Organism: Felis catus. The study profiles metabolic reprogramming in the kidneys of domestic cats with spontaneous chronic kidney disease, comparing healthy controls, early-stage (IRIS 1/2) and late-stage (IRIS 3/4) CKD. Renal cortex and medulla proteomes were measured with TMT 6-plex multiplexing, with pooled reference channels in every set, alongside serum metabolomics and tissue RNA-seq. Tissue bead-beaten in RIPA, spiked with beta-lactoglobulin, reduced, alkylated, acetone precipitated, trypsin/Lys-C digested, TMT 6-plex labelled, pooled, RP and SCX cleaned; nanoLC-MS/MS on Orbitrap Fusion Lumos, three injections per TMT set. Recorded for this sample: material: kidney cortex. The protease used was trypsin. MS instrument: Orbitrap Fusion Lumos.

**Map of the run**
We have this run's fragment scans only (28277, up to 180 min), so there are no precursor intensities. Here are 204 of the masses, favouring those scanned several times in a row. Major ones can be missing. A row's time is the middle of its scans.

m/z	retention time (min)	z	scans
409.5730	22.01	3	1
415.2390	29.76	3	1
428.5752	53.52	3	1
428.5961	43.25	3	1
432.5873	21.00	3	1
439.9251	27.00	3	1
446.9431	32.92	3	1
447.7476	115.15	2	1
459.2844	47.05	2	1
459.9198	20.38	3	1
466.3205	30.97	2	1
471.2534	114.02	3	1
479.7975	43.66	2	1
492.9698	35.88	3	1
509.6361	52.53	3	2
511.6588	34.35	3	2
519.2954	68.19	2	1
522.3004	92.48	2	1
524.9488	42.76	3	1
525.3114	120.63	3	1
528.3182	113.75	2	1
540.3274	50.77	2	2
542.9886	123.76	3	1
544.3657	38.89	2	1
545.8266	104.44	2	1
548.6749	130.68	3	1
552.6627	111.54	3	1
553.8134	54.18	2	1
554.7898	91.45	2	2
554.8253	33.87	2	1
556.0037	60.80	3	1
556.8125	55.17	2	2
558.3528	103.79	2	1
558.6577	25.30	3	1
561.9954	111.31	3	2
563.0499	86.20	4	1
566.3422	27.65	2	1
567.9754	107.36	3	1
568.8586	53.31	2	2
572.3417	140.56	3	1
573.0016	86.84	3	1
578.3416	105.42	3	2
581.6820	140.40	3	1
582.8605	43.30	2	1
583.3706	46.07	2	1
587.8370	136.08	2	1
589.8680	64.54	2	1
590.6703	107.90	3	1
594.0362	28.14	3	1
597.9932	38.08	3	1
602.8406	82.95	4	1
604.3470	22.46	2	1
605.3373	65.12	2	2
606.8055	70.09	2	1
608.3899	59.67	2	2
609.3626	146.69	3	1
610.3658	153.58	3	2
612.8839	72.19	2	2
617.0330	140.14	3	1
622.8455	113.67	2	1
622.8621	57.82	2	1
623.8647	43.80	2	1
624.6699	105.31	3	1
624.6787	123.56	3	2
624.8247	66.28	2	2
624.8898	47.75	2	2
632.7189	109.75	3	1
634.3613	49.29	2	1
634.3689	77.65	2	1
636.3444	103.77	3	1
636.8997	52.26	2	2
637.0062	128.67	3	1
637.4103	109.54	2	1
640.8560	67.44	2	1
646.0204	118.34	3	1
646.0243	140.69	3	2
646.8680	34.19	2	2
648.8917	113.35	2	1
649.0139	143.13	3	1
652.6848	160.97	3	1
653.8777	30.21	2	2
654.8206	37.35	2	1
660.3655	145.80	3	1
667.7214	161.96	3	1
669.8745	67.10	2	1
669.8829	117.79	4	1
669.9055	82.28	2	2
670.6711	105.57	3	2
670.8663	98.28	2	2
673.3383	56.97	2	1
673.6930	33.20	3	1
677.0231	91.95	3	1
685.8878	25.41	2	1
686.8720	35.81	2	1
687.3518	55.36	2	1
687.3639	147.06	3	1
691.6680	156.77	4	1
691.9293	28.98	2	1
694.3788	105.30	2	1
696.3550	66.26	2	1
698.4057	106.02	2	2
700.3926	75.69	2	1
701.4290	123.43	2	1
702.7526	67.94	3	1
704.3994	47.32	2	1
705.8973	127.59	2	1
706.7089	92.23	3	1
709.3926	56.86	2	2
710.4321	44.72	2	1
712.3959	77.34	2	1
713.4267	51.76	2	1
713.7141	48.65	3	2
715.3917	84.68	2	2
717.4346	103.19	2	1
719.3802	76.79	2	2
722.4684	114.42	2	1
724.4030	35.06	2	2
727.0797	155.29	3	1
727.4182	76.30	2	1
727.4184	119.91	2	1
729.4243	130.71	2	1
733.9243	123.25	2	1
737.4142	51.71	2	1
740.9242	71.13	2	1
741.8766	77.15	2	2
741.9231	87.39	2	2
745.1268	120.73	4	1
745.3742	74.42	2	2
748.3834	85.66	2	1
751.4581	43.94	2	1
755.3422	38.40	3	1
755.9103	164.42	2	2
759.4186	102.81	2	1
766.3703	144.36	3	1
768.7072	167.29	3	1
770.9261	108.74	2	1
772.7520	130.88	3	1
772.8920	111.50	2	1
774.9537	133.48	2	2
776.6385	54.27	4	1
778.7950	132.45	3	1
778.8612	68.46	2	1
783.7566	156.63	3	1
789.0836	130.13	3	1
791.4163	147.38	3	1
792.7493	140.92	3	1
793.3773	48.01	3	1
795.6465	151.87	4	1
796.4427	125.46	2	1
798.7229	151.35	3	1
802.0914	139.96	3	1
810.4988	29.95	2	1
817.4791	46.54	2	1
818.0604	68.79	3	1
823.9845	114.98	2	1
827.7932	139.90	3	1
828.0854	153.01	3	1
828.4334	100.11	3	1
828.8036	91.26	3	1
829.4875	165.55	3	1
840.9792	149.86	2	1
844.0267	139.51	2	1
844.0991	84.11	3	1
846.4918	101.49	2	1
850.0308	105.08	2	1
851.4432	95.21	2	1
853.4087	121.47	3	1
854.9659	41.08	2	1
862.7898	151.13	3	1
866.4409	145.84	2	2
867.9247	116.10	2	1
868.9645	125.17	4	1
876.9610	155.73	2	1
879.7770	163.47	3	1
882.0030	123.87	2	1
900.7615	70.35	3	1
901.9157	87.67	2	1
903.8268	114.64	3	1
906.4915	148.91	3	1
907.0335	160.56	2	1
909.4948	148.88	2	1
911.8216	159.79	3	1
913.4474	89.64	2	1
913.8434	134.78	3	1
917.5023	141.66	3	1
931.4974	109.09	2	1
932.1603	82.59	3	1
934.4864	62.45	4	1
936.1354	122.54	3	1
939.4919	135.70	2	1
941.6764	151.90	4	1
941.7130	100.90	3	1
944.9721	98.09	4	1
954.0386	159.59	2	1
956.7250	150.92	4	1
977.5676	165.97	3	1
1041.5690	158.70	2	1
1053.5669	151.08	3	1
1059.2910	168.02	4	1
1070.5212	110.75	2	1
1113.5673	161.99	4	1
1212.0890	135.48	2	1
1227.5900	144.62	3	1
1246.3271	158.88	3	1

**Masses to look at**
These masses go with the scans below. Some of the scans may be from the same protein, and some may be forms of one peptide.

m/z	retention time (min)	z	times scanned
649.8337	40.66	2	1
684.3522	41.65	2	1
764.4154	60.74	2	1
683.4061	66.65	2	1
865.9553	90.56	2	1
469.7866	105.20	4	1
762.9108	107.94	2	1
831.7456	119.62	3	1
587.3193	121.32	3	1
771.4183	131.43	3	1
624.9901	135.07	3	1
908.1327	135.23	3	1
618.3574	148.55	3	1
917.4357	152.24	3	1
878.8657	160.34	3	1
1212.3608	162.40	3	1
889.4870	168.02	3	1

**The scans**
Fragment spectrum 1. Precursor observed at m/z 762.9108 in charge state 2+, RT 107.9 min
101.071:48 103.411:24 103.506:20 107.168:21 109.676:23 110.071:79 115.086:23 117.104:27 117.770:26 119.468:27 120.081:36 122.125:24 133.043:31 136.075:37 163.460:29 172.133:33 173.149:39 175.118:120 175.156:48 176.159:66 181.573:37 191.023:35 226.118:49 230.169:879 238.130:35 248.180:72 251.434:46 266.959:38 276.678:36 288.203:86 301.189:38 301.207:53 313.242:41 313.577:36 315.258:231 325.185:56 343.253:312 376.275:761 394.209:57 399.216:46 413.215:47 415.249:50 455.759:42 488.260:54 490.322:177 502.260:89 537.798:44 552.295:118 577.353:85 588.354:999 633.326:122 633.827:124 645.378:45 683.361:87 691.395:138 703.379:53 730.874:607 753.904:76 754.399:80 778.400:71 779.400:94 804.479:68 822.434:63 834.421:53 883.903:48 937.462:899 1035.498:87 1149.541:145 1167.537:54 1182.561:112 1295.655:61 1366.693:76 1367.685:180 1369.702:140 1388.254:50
What each peak is: 376.275 (y1) | 588.354 (y3) | 703.379 (y4) | 834.421 (y5) | 1035.498 (y7) | 1182.561 (y8) | 343.253 (b1) | 490.322 (b2) | 577.353 (b3) | 691.395 (b4) | 822.434 (b5) | 937.462 (b6) | 1149.541 (b8) | 315.258 (a1) | 753.904 (prec-H2O 2+) | 754.399 (prec-NH3 2+) | 120.081 (immonium F) | 230.169 (intact tag)
ID: [TMT6plex]-IFSNMDPDK[TMT6plex]
Confidence in the match: 0.99

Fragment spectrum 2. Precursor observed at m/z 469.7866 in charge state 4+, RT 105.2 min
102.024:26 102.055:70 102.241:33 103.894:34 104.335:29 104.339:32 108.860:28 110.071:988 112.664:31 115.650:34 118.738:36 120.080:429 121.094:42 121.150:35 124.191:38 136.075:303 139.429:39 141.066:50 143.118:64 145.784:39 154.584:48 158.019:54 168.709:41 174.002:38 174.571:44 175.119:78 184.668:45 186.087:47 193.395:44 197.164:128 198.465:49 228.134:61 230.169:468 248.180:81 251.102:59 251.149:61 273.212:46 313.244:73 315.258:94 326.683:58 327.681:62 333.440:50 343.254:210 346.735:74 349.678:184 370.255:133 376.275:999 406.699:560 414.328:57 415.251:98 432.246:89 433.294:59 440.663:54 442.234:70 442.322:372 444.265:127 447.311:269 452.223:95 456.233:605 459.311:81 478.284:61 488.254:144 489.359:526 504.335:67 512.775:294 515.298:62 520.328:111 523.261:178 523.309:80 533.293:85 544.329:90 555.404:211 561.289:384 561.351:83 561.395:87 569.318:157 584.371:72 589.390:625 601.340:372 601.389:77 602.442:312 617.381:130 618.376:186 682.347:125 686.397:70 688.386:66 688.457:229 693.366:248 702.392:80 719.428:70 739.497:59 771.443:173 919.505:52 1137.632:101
What each peak is: 376.275 (y1) | 489.359 (y2) | 602.442 (y3) | 739.497 (y4) | 370.255 (y4 2+) | 432.246 (b2) | 561.289 (b3) | 349.678 (b4 2+) | 406.699 (b5 2+) | 456.233 (b6 2+) | 512.775 (b7 2+) | 1137.632 (b8) | 569.318 (b8 2+) | 533.293 (a3) | 102.055 (immonium E) | 110.071 (immonium H) | 230.169 (intact tag)
ID: [TMT6plex]-MAEHNVLLHLIK[TMT6plex]
Confidence in the match: 0.99

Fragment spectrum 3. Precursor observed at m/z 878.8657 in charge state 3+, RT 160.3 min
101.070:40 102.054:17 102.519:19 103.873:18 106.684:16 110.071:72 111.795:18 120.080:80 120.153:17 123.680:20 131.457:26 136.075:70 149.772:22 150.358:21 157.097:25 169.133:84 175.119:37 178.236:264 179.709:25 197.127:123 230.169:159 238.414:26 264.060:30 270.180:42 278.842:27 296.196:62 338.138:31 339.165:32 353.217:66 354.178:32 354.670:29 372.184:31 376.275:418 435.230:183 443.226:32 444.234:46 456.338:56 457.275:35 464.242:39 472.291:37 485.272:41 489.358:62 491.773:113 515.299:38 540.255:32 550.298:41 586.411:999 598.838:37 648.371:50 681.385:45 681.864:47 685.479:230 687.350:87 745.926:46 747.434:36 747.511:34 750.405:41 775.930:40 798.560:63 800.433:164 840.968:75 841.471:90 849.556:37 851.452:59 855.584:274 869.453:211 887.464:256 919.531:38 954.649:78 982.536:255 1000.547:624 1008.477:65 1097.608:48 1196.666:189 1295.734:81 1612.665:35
What each peak is: 376.275 (y1) | 489.358 (y2) | 586.411 (y3) | 685.479 (y4) | 798.560 (y5) | 855.584 (y6) | 954.649 (y7) | 687.350 (b4) | 800.433 (b5) | 887.464 (b6) | 1000.547 (b7) | 1097.608 (b8) | 1196.666 (b9) | 1295.734 (b10) | 869.453 (b6-H2O) | 982.536 (b7-H2O) | 157.097 (int. VG) | 169.133 (int. PV-CO) | 197.127 (int. PV) | 270.180 (int. LVG) | 296.196 (int. PVV) | 353.217 (int. PVVG) | 372.184 (int. VGSQ) | 101.070 (immonium Q) | 102.054 (immonium E) | 230.169 (intact tag)
ID: [TMT6plex]-EAQELSLPVVGSQLVGLVPLK[TMT6plex]
Confidence in the match: 0.99

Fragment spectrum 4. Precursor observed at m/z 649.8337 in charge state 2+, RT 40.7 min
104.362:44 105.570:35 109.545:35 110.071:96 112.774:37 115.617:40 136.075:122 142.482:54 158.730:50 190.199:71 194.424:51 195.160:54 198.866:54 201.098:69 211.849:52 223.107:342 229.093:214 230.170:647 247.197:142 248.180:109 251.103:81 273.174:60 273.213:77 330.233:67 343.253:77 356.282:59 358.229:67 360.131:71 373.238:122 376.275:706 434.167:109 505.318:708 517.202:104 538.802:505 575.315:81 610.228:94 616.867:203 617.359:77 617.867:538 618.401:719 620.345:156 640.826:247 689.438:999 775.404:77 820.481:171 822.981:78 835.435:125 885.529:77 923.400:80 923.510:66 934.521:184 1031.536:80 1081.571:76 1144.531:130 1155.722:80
What each peak is: 376.275 (y1) | 505.318 (y2) | 618.401 (y3) | 689.438 (y4) | 820.481 (y5) | 934.521 (y6) | 251.103 (b2) | 610.228 (b5) | 923.400 (b8) | 1031.536 (y7-NH3) | 223.107 (a2) | 640.826 (prec-H2O 2+) | 201.098 (int. NN-CO) | 229.093 (int. NN) | 360.131 (int. NNM) | 136.075 (immonium Y) | 230.170 (intact tag)
ID: SYNNMALEK[TMT6plex]
Confidence in the match: 0.99

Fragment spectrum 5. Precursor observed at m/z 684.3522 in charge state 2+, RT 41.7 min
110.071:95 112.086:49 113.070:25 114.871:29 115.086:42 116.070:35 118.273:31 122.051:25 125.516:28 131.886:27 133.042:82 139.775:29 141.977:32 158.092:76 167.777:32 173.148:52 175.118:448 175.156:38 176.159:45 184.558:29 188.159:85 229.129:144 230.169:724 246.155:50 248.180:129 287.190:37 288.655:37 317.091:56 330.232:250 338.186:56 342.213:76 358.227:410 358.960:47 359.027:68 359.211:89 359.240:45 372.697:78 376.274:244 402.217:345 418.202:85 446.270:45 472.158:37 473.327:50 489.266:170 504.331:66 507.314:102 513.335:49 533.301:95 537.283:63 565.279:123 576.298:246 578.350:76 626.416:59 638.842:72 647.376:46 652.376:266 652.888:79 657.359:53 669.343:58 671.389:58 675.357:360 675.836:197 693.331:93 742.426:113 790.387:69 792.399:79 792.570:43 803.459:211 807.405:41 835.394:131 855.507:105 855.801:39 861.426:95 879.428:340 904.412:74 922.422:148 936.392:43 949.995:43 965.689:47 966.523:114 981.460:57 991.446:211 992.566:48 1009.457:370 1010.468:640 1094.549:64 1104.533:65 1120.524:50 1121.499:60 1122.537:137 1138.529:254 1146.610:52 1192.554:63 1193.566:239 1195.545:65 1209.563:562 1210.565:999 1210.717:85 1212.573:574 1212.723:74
What each peak is: 175.118 (y1) | 246.155 (y2) | 359.240 (y3) | 446.270 (y4) | 533.301 (y5) | 693.331 (y6) | 792.399 (y7) | 879.428 (y8) | 1010.468 (y9) | 358.227 (b1) | 489.266 (b2) | 576.298 (b3) | 835.394 (b5) | 922.422 (b6) | 1009.457 (b7) | 1122.537 (b8) | 158.092 (y1-NH3) | 229.129 (y2-NH3) | 342.213 (y3-NH3) | 861.426 (y8-H2O) | 657.359 (b4-H2O) | 904.412 (b6-H2O) | 991.446 (b7-H2O) | 1104.533 (b8-H2O) | 330.232 (a1) | 807.405 (a5) | 981.460 (a7) | 1094.549 (a8) | 675.836 (prec-NH3 2+) | 112.086 (immonium R-NH3) | 133.042 (immonium C(cam)) | 230.169 (intact tag)
ID: [TMT6plex]-QMSVC[Carbamidomethyl]SSLAR
Confidence in the match: 0.99

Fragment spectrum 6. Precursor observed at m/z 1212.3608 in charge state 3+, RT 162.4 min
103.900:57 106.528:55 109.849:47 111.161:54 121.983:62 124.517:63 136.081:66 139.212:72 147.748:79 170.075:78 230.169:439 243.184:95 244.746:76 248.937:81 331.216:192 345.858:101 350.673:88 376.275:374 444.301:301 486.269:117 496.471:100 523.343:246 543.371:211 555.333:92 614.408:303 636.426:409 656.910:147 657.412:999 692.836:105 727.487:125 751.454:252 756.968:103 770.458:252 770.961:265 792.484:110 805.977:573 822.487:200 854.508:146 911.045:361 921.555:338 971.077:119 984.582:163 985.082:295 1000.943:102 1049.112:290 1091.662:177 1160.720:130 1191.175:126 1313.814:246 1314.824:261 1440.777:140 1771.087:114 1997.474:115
What each peak is: 376.275 (y1) | 523.343 (y2) | 636.426 (y3) | 751.454 (y4) | 822.487 (y5) | 921.555 (y6) | 1091.662 (y8) | 1440.777 (y11) | 331.216 (b1) | 444.301 (b2) | 543.371 (b3) | 614.408 (b4) | 727.487 (b5) | 1313.814 (b8) | 657.412 (b8 2+) | 770.458 (b10 2+) | 805.977 (b11 2+) | 854.508 (b12 2+) | 911.045 (b13 2+) | 984.582 (b14 2+) | 1191.175 (b18 2+) | 486.269 (int. PIFQ) | 230.169 (intact tag) | 770.961 (b10 2+ iso1) | 985.082 (b14 2+ iso1) | 1314.824 (b8 iso1)
ID: [TMT6plex]-TIVAINK[TMT6plex]DPEAPIFQVADYGIVADLFK[TMT6plex]
Confidence in the match: 0.99

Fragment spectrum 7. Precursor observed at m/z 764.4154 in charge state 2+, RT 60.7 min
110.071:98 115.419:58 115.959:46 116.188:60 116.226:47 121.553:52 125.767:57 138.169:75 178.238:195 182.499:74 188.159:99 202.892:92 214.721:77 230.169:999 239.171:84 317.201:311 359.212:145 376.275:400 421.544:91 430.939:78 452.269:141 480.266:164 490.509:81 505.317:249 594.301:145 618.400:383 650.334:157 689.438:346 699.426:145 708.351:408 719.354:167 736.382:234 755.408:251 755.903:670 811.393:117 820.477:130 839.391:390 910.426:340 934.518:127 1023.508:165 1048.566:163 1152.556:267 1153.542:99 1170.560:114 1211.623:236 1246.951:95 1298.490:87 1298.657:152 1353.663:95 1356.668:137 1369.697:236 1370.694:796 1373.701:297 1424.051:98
Against scan 4, this peptide measures about 229.16 Da heavier. The peaks in common include that scan's y1, y2, y3, y4, y5 and y6. Moved by the same mass: scan 4's b2 to 480.266, b5 to 839.391, b8 to 1152.556.
What each peak is: 376.275 (y1) | 505.317 (y2) | 618.400 (y3) | 689.438 (y4) | 820.477 (y5) | 934.518 (y6) | 1048.566 (y7) | 1211.623 (y8) | 317.201 (b1) | 480.266 (b2) | 594.301 (b3) | 708.351 (b4) | 839.391 (b5) | 910.426 (b6) | 1023.508 (b7) | 1152.556 (b8) | 452.269 (a2) | 811.393 (a5) | 755.408 (prec-H2O 2+) | 755.903 (prec-NH3 2+) | 230.169 (intact tag)
ID: [TMT6plex]-SYNNMALEK[TMT6plex]
Confidence in the match: 0.99

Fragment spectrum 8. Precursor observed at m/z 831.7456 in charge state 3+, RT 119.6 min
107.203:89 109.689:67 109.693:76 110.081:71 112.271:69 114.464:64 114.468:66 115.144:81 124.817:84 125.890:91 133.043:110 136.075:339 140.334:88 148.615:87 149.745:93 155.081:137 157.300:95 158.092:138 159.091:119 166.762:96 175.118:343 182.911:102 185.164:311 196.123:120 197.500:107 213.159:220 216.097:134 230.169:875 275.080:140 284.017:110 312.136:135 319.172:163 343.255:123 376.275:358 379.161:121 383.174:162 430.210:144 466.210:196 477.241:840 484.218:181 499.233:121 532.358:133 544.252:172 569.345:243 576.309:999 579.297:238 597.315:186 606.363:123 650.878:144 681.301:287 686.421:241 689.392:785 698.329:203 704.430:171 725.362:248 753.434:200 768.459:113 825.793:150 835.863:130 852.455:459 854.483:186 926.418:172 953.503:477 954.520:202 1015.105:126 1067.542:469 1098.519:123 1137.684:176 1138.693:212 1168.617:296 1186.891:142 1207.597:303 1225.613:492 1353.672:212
What each peak is: 175.118 (y1) | 319.172 (y3) | 477.241 (y5) | 576.309 (y6) | 689.392 (y7) | 852.455 (y8) | 953.503 (y9) | 1067.542 (y10) | 1225.613 (y12) | 1353.672 (y13) | 213.159 (b2) | 430.210 (b4) | 544.252 (b5) | 698.329 (b7) | 926.418 (b9) | 158.092 (y1-NH3) | 1207.597 (y12-H2O) | 725.362 (y14-NH3 2+) | 681.301 (b7-NH3) | 185.164 (a2) | 155.081 (int. PG) | 216.097 (int. TN) | 275.080 (int. C[Carbamidomethyl]N) | 379.161 (int. NTY) | 383.174 (int. PGPM) | 484.218 (int. PGPMT) | 133.043 (immonium C(cam)) | 136.075 (immonium Y)
ID: VLGC[Carbamidomethyl]NPGPMTLQGTNTYLVGTGSR
Confidence in the match: 0.99

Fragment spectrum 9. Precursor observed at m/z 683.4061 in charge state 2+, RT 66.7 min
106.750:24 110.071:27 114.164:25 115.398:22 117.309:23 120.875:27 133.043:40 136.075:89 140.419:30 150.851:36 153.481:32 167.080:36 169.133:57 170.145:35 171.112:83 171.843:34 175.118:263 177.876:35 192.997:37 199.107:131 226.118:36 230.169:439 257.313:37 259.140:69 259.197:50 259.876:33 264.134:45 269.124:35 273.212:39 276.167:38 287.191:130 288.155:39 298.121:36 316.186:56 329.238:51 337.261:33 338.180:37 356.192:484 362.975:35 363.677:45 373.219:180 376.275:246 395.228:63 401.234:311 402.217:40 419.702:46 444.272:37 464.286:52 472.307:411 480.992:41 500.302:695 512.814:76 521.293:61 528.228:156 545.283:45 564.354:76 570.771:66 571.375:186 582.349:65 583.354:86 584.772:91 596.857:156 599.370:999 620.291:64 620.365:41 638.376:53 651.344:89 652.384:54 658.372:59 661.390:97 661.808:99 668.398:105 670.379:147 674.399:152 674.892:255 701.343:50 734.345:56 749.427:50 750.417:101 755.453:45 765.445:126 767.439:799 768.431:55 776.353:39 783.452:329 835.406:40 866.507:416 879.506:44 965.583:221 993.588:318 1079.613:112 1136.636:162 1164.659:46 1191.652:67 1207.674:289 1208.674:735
What each peak is: 175.118 (y1) | 276.167 (y2) | 373.219 (y3) | 583.354 (y5) | 767.439 (y7) | 866.507 (y8) | 965.583 (y9) | 1079.613 (y10) | 287.191 (b1) | 401.234 (b2) | 500.302 (b3) | 599.370 (b4) | 783.452 (b6) | 993.588 (b8) | 259.140 (y2-NH3) | 356.192 (y3-NH3) | 749.427 (y7-H2O) | 750.417 (y7-NH3) | 582.349 (b4-NH3) | 765.445 (b6-H2O) | 259.197 (a1) | 472.307 (a3) | 571.375 (a4) | 755.453 (a6) | 674.399 (prec-H2O 2+) | 674.892 (prec-NH3 2+) | 171.112 (int. PT-CO) | 199.107 (int. PT) | 395.228 (int. PSPL) | 230.169 (intact tag)
ID: [TMT6plex]-GNVVPSPLPTR
Confidence in the match: 0.99

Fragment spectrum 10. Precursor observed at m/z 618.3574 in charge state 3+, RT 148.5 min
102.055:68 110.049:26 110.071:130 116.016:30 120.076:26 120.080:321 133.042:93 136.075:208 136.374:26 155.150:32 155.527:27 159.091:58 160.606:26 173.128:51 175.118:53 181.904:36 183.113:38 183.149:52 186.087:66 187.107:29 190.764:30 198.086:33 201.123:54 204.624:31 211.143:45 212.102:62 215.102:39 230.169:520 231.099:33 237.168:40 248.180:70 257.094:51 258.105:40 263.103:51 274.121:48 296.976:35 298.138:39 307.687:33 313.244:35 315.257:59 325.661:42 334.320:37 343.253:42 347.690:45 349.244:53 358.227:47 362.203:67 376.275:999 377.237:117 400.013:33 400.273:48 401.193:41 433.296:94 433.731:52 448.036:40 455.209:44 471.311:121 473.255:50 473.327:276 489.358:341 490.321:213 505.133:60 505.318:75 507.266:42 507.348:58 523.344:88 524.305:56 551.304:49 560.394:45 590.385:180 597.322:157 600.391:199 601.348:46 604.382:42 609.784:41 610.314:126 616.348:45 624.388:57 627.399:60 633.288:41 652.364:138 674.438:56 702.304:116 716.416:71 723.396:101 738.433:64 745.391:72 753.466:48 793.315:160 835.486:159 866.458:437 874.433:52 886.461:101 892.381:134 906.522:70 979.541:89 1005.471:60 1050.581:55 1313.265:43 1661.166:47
What each peak is: 376.275 (y1) | 489.358 (y2) | 560.394 (y3) | 674.438 (y4) | 601.348 (y9 2+) | 377.237 (b1) | 524.305 (b2) | 652.364 (b3) | 866.458 (b5) | 979.541 (b6) | 1050.581 (b7) | 349.244 (a1) | 102.055 (immonium E) | 120.080 (immonium F) | 230.169 (intact tag)
ID: [TMT6plex]-FFQVDIAENALK[TMT6plex]
Confidence in the match: 0.99

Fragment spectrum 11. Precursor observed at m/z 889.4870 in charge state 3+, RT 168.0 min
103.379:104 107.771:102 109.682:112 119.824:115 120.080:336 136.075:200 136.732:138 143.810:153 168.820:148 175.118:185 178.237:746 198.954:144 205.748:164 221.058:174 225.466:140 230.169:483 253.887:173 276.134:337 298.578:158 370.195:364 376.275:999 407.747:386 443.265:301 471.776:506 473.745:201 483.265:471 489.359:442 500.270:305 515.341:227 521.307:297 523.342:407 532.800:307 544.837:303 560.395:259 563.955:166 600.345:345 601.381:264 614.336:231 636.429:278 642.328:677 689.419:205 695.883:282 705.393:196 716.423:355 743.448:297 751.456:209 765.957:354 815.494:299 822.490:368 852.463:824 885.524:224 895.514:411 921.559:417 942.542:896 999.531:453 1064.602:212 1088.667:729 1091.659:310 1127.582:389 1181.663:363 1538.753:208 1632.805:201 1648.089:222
Against scan 6, the neutral mass is about 968.62 Da lighter. The peaks in common include scan 6's y1, y2, y3, y4, y5, y6 and y8.
What each peak is: 376.275 (y1) | 523.342 (y2) | 636.429 (y3) | 751.456 (y4) | 822.490 (y5) | 921.559 (y6) | 1091.659 (y8) | 642.328 (b4) | 852.463 (b6) | 999.531 (b7) | 1127.582 (b8) | 1632.805 (b13) | 614.336 (a4) | 120.080 (immonium F) | 136.075 (immonium Y) | 230.169 (intact tag)
ID: [TMT6plex]-DPEAPIFQVADYGIVADLFK[TMT6plex]
Confidence in the match: 0.99

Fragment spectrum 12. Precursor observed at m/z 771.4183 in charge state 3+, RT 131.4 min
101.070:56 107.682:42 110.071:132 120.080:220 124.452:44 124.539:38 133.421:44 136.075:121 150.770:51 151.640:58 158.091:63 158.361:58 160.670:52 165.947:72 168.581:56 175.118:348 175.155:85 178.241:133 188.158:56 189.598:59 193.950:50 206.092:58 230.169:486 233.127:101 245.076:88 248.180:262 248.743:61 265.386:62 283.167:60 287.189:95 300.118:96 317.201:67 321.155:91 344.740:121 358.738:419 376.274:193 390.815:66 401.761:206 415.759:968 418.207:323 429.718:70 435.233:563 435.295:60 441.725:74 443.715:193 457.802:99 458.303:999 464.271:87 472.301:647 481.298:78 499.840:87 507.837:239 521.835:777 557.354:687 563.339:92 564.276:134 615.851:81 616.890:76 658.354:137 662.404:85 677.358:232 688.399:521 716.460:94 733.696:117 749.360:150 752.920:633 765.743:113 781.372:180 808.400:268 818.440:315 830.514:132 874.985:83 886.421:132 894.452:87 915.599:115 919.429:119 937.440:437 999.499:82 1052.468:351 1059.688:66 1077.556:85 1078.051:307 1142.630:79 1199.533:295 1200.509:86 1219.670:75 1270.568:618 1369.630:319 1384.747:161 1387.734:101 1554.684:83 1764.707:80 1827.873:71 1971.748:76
What each peak is: 175.118 (y1) | 435.233 (y3) | 564.276 (y4) | 677.358 (y5) | 808.400 (y6) | 937.440 (y7) | 1052.468 (y8) | 1199.533 (y9) | 1270.568 (y10) | 1369.630 (y11) | 716.460 (b2) | 358.738 (b2 2+) | 830.514 (b3) | 415.759 (b3 2+) | 472.301 (b4 2+) | 521.835 (b5 2+) | 557.354 (b6 2+) | 688.399 (b8 2+) | 752.920 (b9 2+) | 818.440 (b10 2+) | 874.985 (b11 2+) | 158.091 (y1-NH3) | 321.155 (y2-NH3) | 418.207 (y3-NH3) | 919.429 (y7-H2O) | 765.743 (prec-NH3 3+) | 245.076 (int. DE) | 120.080 (immonium F) | 136.075 (immonium Y) | 230.169 (intact tag)
ID: [TMT6plex]-K[TMT6plex]ENIVAFDEMIEPYR
Confidence in the match: 0.99

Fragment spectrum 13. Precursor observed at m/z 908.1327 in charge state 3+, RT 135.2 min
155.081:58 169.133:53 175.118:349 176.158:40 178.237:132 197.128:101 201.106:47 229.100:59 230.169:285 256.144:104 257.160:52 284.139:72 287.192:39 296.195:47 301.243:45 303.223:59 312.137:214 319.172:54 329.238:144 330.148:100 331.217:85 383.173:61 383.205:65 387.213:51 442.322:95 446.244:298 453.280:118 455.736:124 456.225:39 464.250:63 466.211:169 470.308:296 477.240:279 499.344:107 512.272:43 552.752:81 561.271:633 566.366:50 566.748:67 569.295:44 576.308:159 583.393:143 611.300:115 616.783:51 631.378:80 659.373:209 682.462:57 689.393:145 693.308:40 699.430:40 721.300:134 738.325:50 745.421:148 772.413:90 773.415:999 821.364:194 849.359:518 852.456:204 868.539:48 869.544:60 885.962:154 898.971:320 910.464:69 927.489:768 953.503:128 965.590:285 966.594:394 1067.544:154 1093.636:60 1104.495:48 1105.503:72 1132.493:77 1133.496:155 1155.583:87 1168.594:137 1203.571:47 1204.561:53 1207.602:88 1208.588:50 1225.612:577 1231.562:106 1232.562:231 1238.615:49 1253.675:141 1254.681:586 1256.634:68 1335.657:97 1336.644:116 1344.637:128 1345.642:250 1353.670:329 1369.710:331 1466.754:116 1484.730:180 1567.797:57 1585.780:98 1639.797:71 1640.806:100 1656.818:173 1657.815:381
Against scan 8, the neutral mass is about 229.16 Da heavier. The peaks in common include scan 8's y5, y6, y7, y8, y9, y10, y12 and y13. Moved by the same mass: scan 8's b2 to 442.322, b4 to 659.373, b5 to 773.415, b7 to 927.489, b9 to 1155.583.
What each peak is: 175.118 (y1) | 319.172 (y3) | 477.240 (y5) | 576.308 (y6) | 689.393 (y7) | 852.456 (y8) | 953.503 (y9) | 1067.544 (y10) | 1168.594 (y11) | 1225.612 (y12) | 1353.670 (y13) | 1466.754 (y14) | 1567.797 (y15) | 329.238 (b1) | 442.322 (b2) | 499.344 (b3) | 659.373 (b4) | 773.415 (b5) | 927.489 (b7) | 1155.583 (b9) | 1256.634 (b10) | 1369.710 (b11) | 1207.602 (y12-H2O) | 1208.588 (y12-NH3) | 1335.657 (y13-H2O) | 1336.644 (y13-NH3) | 910.464 (b7-NH3) | 1238.615 (b10-H2O) | 301.243 (a1) | 631.378 (a4) | 745.421 (a5) | 312.137 (int. PMT-H2O) | 330.148 (int. PMT) | 383.173 (int. PGPM) | 230.169 (intact tag)
ID: [TMT6plex]-VLGC[Carbamidomethyl]NPGPMTLQGTNTYLVGTGSR
Confidence in the match: 0.99

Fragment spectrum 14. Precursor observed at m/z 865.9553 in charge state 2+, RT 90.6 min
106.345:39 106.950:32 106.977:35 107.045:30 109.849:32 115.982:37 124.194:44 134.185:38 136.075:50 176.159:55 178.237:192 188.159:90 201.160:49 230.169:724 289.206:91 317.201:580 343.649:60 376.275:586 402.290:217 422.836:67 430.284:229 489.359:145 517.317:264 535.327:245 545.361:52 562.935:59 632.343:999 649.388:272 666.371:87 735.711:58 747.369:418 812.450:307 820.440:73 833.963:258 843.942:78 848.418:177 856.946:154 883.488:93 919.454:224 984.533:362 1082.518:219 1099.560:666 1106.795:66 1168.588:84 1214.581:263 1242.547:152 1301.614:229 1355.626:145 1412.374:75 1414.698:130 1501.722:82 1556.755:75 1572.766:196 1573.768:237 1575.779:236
What each peak is: 376.275 (y1) | 489.359 (y2) | 649.388 (y3) | 812.450 (y4) | 883.488 (y5) | 984.533 (y6) | 1099.560 (y7) | 1214.581 (y8) | 1301.614 (y9) | 1414.698 (y10) | 317.201 (b1) | 430.284 (b2) | 517.317 (b3) | 632.343 (b4) | 747.369 (b5) | 848.418 (b6) | 919.454 (b7) | 1082.518 (b8) | 1242.547 (b9) | 1355.626 (b10) | 289.206 (a1) | 402.290 (a2) | 856.946 (prec-H2O 2+) | 136.075 (immonium Y) | 230.169 (intact tag)
ID: [TMT6plex]-SISN[Deamidated]DTAYC[Carbamidomethyl]IK[TMT6plex]
Confidence in the match: 0.99

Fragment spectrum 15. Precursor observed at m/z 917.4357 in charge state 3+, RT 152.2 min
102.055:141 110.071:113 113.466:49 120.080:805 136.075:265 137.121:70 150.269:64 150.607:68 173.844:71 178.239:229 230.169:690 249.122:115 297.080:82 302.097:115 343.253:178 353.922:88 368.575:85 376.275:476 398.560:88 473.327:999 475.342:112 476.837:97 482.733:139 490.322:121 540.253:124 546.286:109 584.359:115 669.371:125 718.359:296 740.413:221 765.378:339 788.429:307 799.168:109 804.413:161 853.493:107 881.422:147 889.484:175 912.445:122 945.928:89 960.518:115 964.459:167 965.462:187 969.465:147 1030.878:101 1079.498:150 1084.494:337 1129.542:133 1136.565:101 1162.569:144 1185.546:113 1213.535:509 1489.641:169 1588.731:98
What each peak is: 376.275 (y1) | 473.327 (y2) | 788.429 (y5) | 889.484 (y6) | 960.518 (y7) | 1162.569 (y9) | 343.253 (b1) | 490.322 (b2) | 765.378 (b4) | 912.445 (b5) | 969.465 (b6) | 1084.494 (b7) | 1213.535 (b8) | 1489.641 (b10) | 584.359 (y3-H2O) | 1185.546 (a8) | 302.097 (int. GDE) | 102.055 (immonium E) | 120.080 (immonium F) | 230.169 (intact tag)
ID: [TMT6plex]-LFC[Carbamidomethyl]DFGDEFEVSDATGEEPK[TMT6plex]
Confidence in the match: 0.99

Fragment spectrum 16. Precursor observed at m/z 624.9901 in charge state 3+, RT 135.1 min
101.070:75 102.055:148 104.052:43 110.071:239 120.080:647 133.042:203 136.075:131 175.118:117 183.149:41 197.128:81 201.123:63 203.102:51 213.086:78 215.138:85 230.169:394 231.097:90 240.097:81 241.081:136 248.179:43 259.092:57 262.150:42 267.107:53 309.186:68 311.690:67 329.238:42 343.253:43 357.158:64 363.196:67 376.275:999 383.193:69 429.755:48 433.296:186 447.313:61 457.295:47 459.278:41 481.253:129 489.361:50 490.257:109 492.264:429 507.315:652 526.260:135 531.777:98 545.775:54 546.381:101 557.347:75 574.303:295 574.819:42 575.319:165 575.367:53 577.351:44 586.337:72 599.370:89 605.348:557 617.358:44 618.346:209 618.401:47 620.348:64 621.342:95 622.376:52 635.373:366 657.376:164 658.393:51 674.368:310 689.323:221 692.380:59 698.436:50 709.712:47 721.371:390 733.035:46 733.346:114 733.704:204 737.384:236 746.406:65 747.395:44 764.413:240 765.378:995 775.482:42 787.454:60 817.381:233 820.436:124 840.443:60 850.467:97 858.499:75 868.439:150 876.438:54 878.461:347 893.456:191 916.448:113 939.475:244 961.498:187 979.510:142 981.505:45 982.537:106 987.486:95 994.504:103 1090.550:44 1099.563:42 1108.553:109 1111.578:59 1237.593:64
What each peak is: 376.275 (y1) | 507.315 (y2) | 635.373 (y3) | 764.413 (y4) | 893.456 (y5) | 994.504 (y6) | 492.264 (b2) | 605.348 (b3) | 765.378 (b4) | 878.461 (b5) | 979.510 (b6) | 1108.553 (b7) | 1237.593 (b8) | 617.358 (y3-H2O) | 618.346 (y3-NH3) | 746.406 (y4-H2O) | 747.395 (y4-NH3) | 876.438 (y5-NH3) | 961.498 (b6-H2O) | 1090.550 (b7-H2O) | 577.351 (a3) | 737.384 (a4) | 850.467 (a5) | 197.128 (int. LT-H2O) | 203.102 (int. TE-CO) | 213.086 (int. TE-H2O) | 215.138 (int. LT) | 231.097 (int. TE) | 241.081 (int. EE-H2O) | 259.092 (int. EE) | 101.070 (immonium Q) | 102.055 (immonium E) | 104.052 (immonium M) | 120.080 (immonium F) | 133.042 (immonium C(cam)) | 230.169 (intact tag)
ID: [TMT6plex]-FDLC[Carbamidomethyl]LTEEQMK[TMT6plex] isolated at M+1
Confidence in the match: 0.90

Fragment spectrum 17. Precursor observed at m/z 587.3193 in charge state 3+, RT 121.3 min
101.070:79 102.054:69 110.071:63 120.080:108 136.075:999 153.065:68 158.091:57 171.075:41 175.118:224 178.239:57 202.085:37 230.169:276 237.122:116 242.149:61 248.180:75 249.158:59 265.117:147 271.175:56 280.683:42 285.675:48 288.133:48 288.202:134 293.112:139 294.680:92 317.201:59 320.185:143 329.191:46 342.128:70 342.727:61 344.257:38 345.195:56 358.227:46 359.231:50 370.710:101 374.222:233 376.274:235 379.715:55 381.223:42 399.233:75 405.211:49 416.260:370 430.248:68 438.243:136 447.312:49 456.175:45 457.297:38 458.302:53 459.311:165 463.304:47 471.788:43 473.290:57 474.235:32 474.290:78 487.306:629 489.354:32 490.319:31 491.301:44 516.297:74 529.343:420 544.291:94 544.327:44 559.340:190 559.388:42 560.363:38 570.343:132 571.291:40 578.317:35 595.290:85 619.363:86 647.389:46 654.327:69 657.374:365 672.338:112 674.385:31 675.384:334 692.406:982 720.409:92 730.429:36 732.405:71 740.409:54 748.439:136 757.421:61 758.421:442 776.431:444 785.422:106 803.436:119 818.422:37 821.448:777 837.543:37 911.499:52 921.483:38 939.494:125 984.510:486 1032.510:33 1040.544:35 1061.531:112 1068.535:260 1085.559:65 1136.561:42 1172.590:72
What each peak is: 175.118 (y1) | 288.202 (y2) | 416.260 (y3) | 529.343 (y4) | 692.406 (y5) | 821.448 (y6) | 984.510 (y7) | 1085.559 (y8) | 1172.590 (y9) | 317.201 (b1) | 374.222 (b2) | 487.306 (b3) | 675.384 (b5) | 776.431 (b6) | 939.494 (b7) | 1068.535 (b8) | 158.091 (y1-NH3) | 271.175 (y2-NH3) | 399.233 (y3-NH3) | 803.436 (y6-H2O) | 570.343 (b4-H2O) | 657.374 (b5-H2O) | 758.421 (b6-H2O) | 921.483 (b7-H2O) | 459.311 (a3) | 647.389 (a5) | 748.439 (a6) | 911.499 (a7) | 1040.544 (a8) | 237.122 (int. TY-CO) | 242.149 (int. LQ) | 265.117 (int. TY) | 293.112 (int. YE) | 405.211 (int. YLQ) | 456.175 (int. YEY) | 101.070 (immonium Q) | 102.054 (immonium E) | 136.075 (immonium Y) | 230.169 (intact tag)
ID: [TMT6plex]-SGITSTYEYLQLR
Confidence in the match: 0.99

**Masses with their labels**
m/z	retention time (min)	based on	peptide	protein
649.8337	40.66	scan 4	SYNNMALEK[TMT6plex]	SLC5A12
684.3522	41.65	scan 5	[TMT6plex]-QMSVC[Carbamidomethyl]SSLAR	BPNT1
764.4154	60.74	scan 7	[TMT6plex]-SYNNMALEK[TMT6plex]	SLC5A12
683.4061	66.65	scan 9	[TMT6plex]-GNVVPSPLPTR	CARHSP1
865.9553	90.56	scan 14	[TMT6plex]-SISN[Deamidated]DTAYC[Carbamidomethyl]IK[TMT6plex]	LACTB2
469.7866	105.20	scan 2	[TMT6plex]-MAEHNVLLHLIK[TMT6plex]	LACTB2
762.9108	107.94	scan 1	[TMT6plex]-IFSNMDPDK[TMT6plex]	LACTB2
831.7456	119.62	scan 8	VLGC[Carbamidomethyl]NPGPMTLQGTNTYLVGTGSR	LACTB2
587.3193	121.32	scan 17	[TMT6plex]-SGITSTYEYLQLR	SLC5A12
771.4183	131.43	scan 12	[TMT6plex]-K[TMT6plex]ENIVAFDEMIEPYR	SLC12A2
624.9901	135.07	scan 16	[TMT6plex]-FDLC[Carbamidomethyl]LTEEQMK[TMT6plex] isolated at M+1	MRPL19
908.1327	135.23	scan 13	[TMT6plex]-VLGC[Carbamidomethyl]NPGPMTLQGTNTYLVGTGSR	LACTB2
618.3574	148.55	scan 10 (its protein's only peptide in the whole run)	[TMT6plex]-FFQVDIAENALK[TMT6plex]	NDUFAF5 (rests on one peptide)
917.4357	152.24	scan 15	[TMT6plex]-LFC[Carbamidomethyl]DFGDEFEVSDATGEEPK[TMT6plex]	UBA6
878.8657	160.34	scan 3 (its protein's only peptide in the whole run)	[TMT6plex]-EAQELSLPVVGSQLVGLVPLK[TMT6plex]	FTCD (rests on one peptide)
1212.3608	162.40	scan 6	[TMT6plex]-TIVAINK[TMT6plex]DPEAPIFQVADYGIVADLFK[TMT6plex]	ETFA
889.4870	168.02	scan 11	[TMT6plex]-DPEAPIFQVADYGIVADLFK[TMT6plex]	ETFA

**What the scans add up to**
- Scans 1, 2, 8, 13 and 14: 4 peptides of Endoribonuclease LACTB2 (LACTB2, A0ABI7W6Y1). These scans cover residues 18-41, 92-102, 256-267 and 274-282 of its 288 residues.
- Scans 4, 7 and 17: 2 peptides of Solute carrier family 5 member 12 (SLC5A12, A0ABI7XJU8). These scans cover residues 106-118 and 607-615 of its 619 residues.
- Scans 6 and 11: 2 peptides of Electron transfer flavoprotein subunit alpha, mitochondrial (ETFA, A0ABI7Y222). These scans cover residues 380-406 of its 418 residues.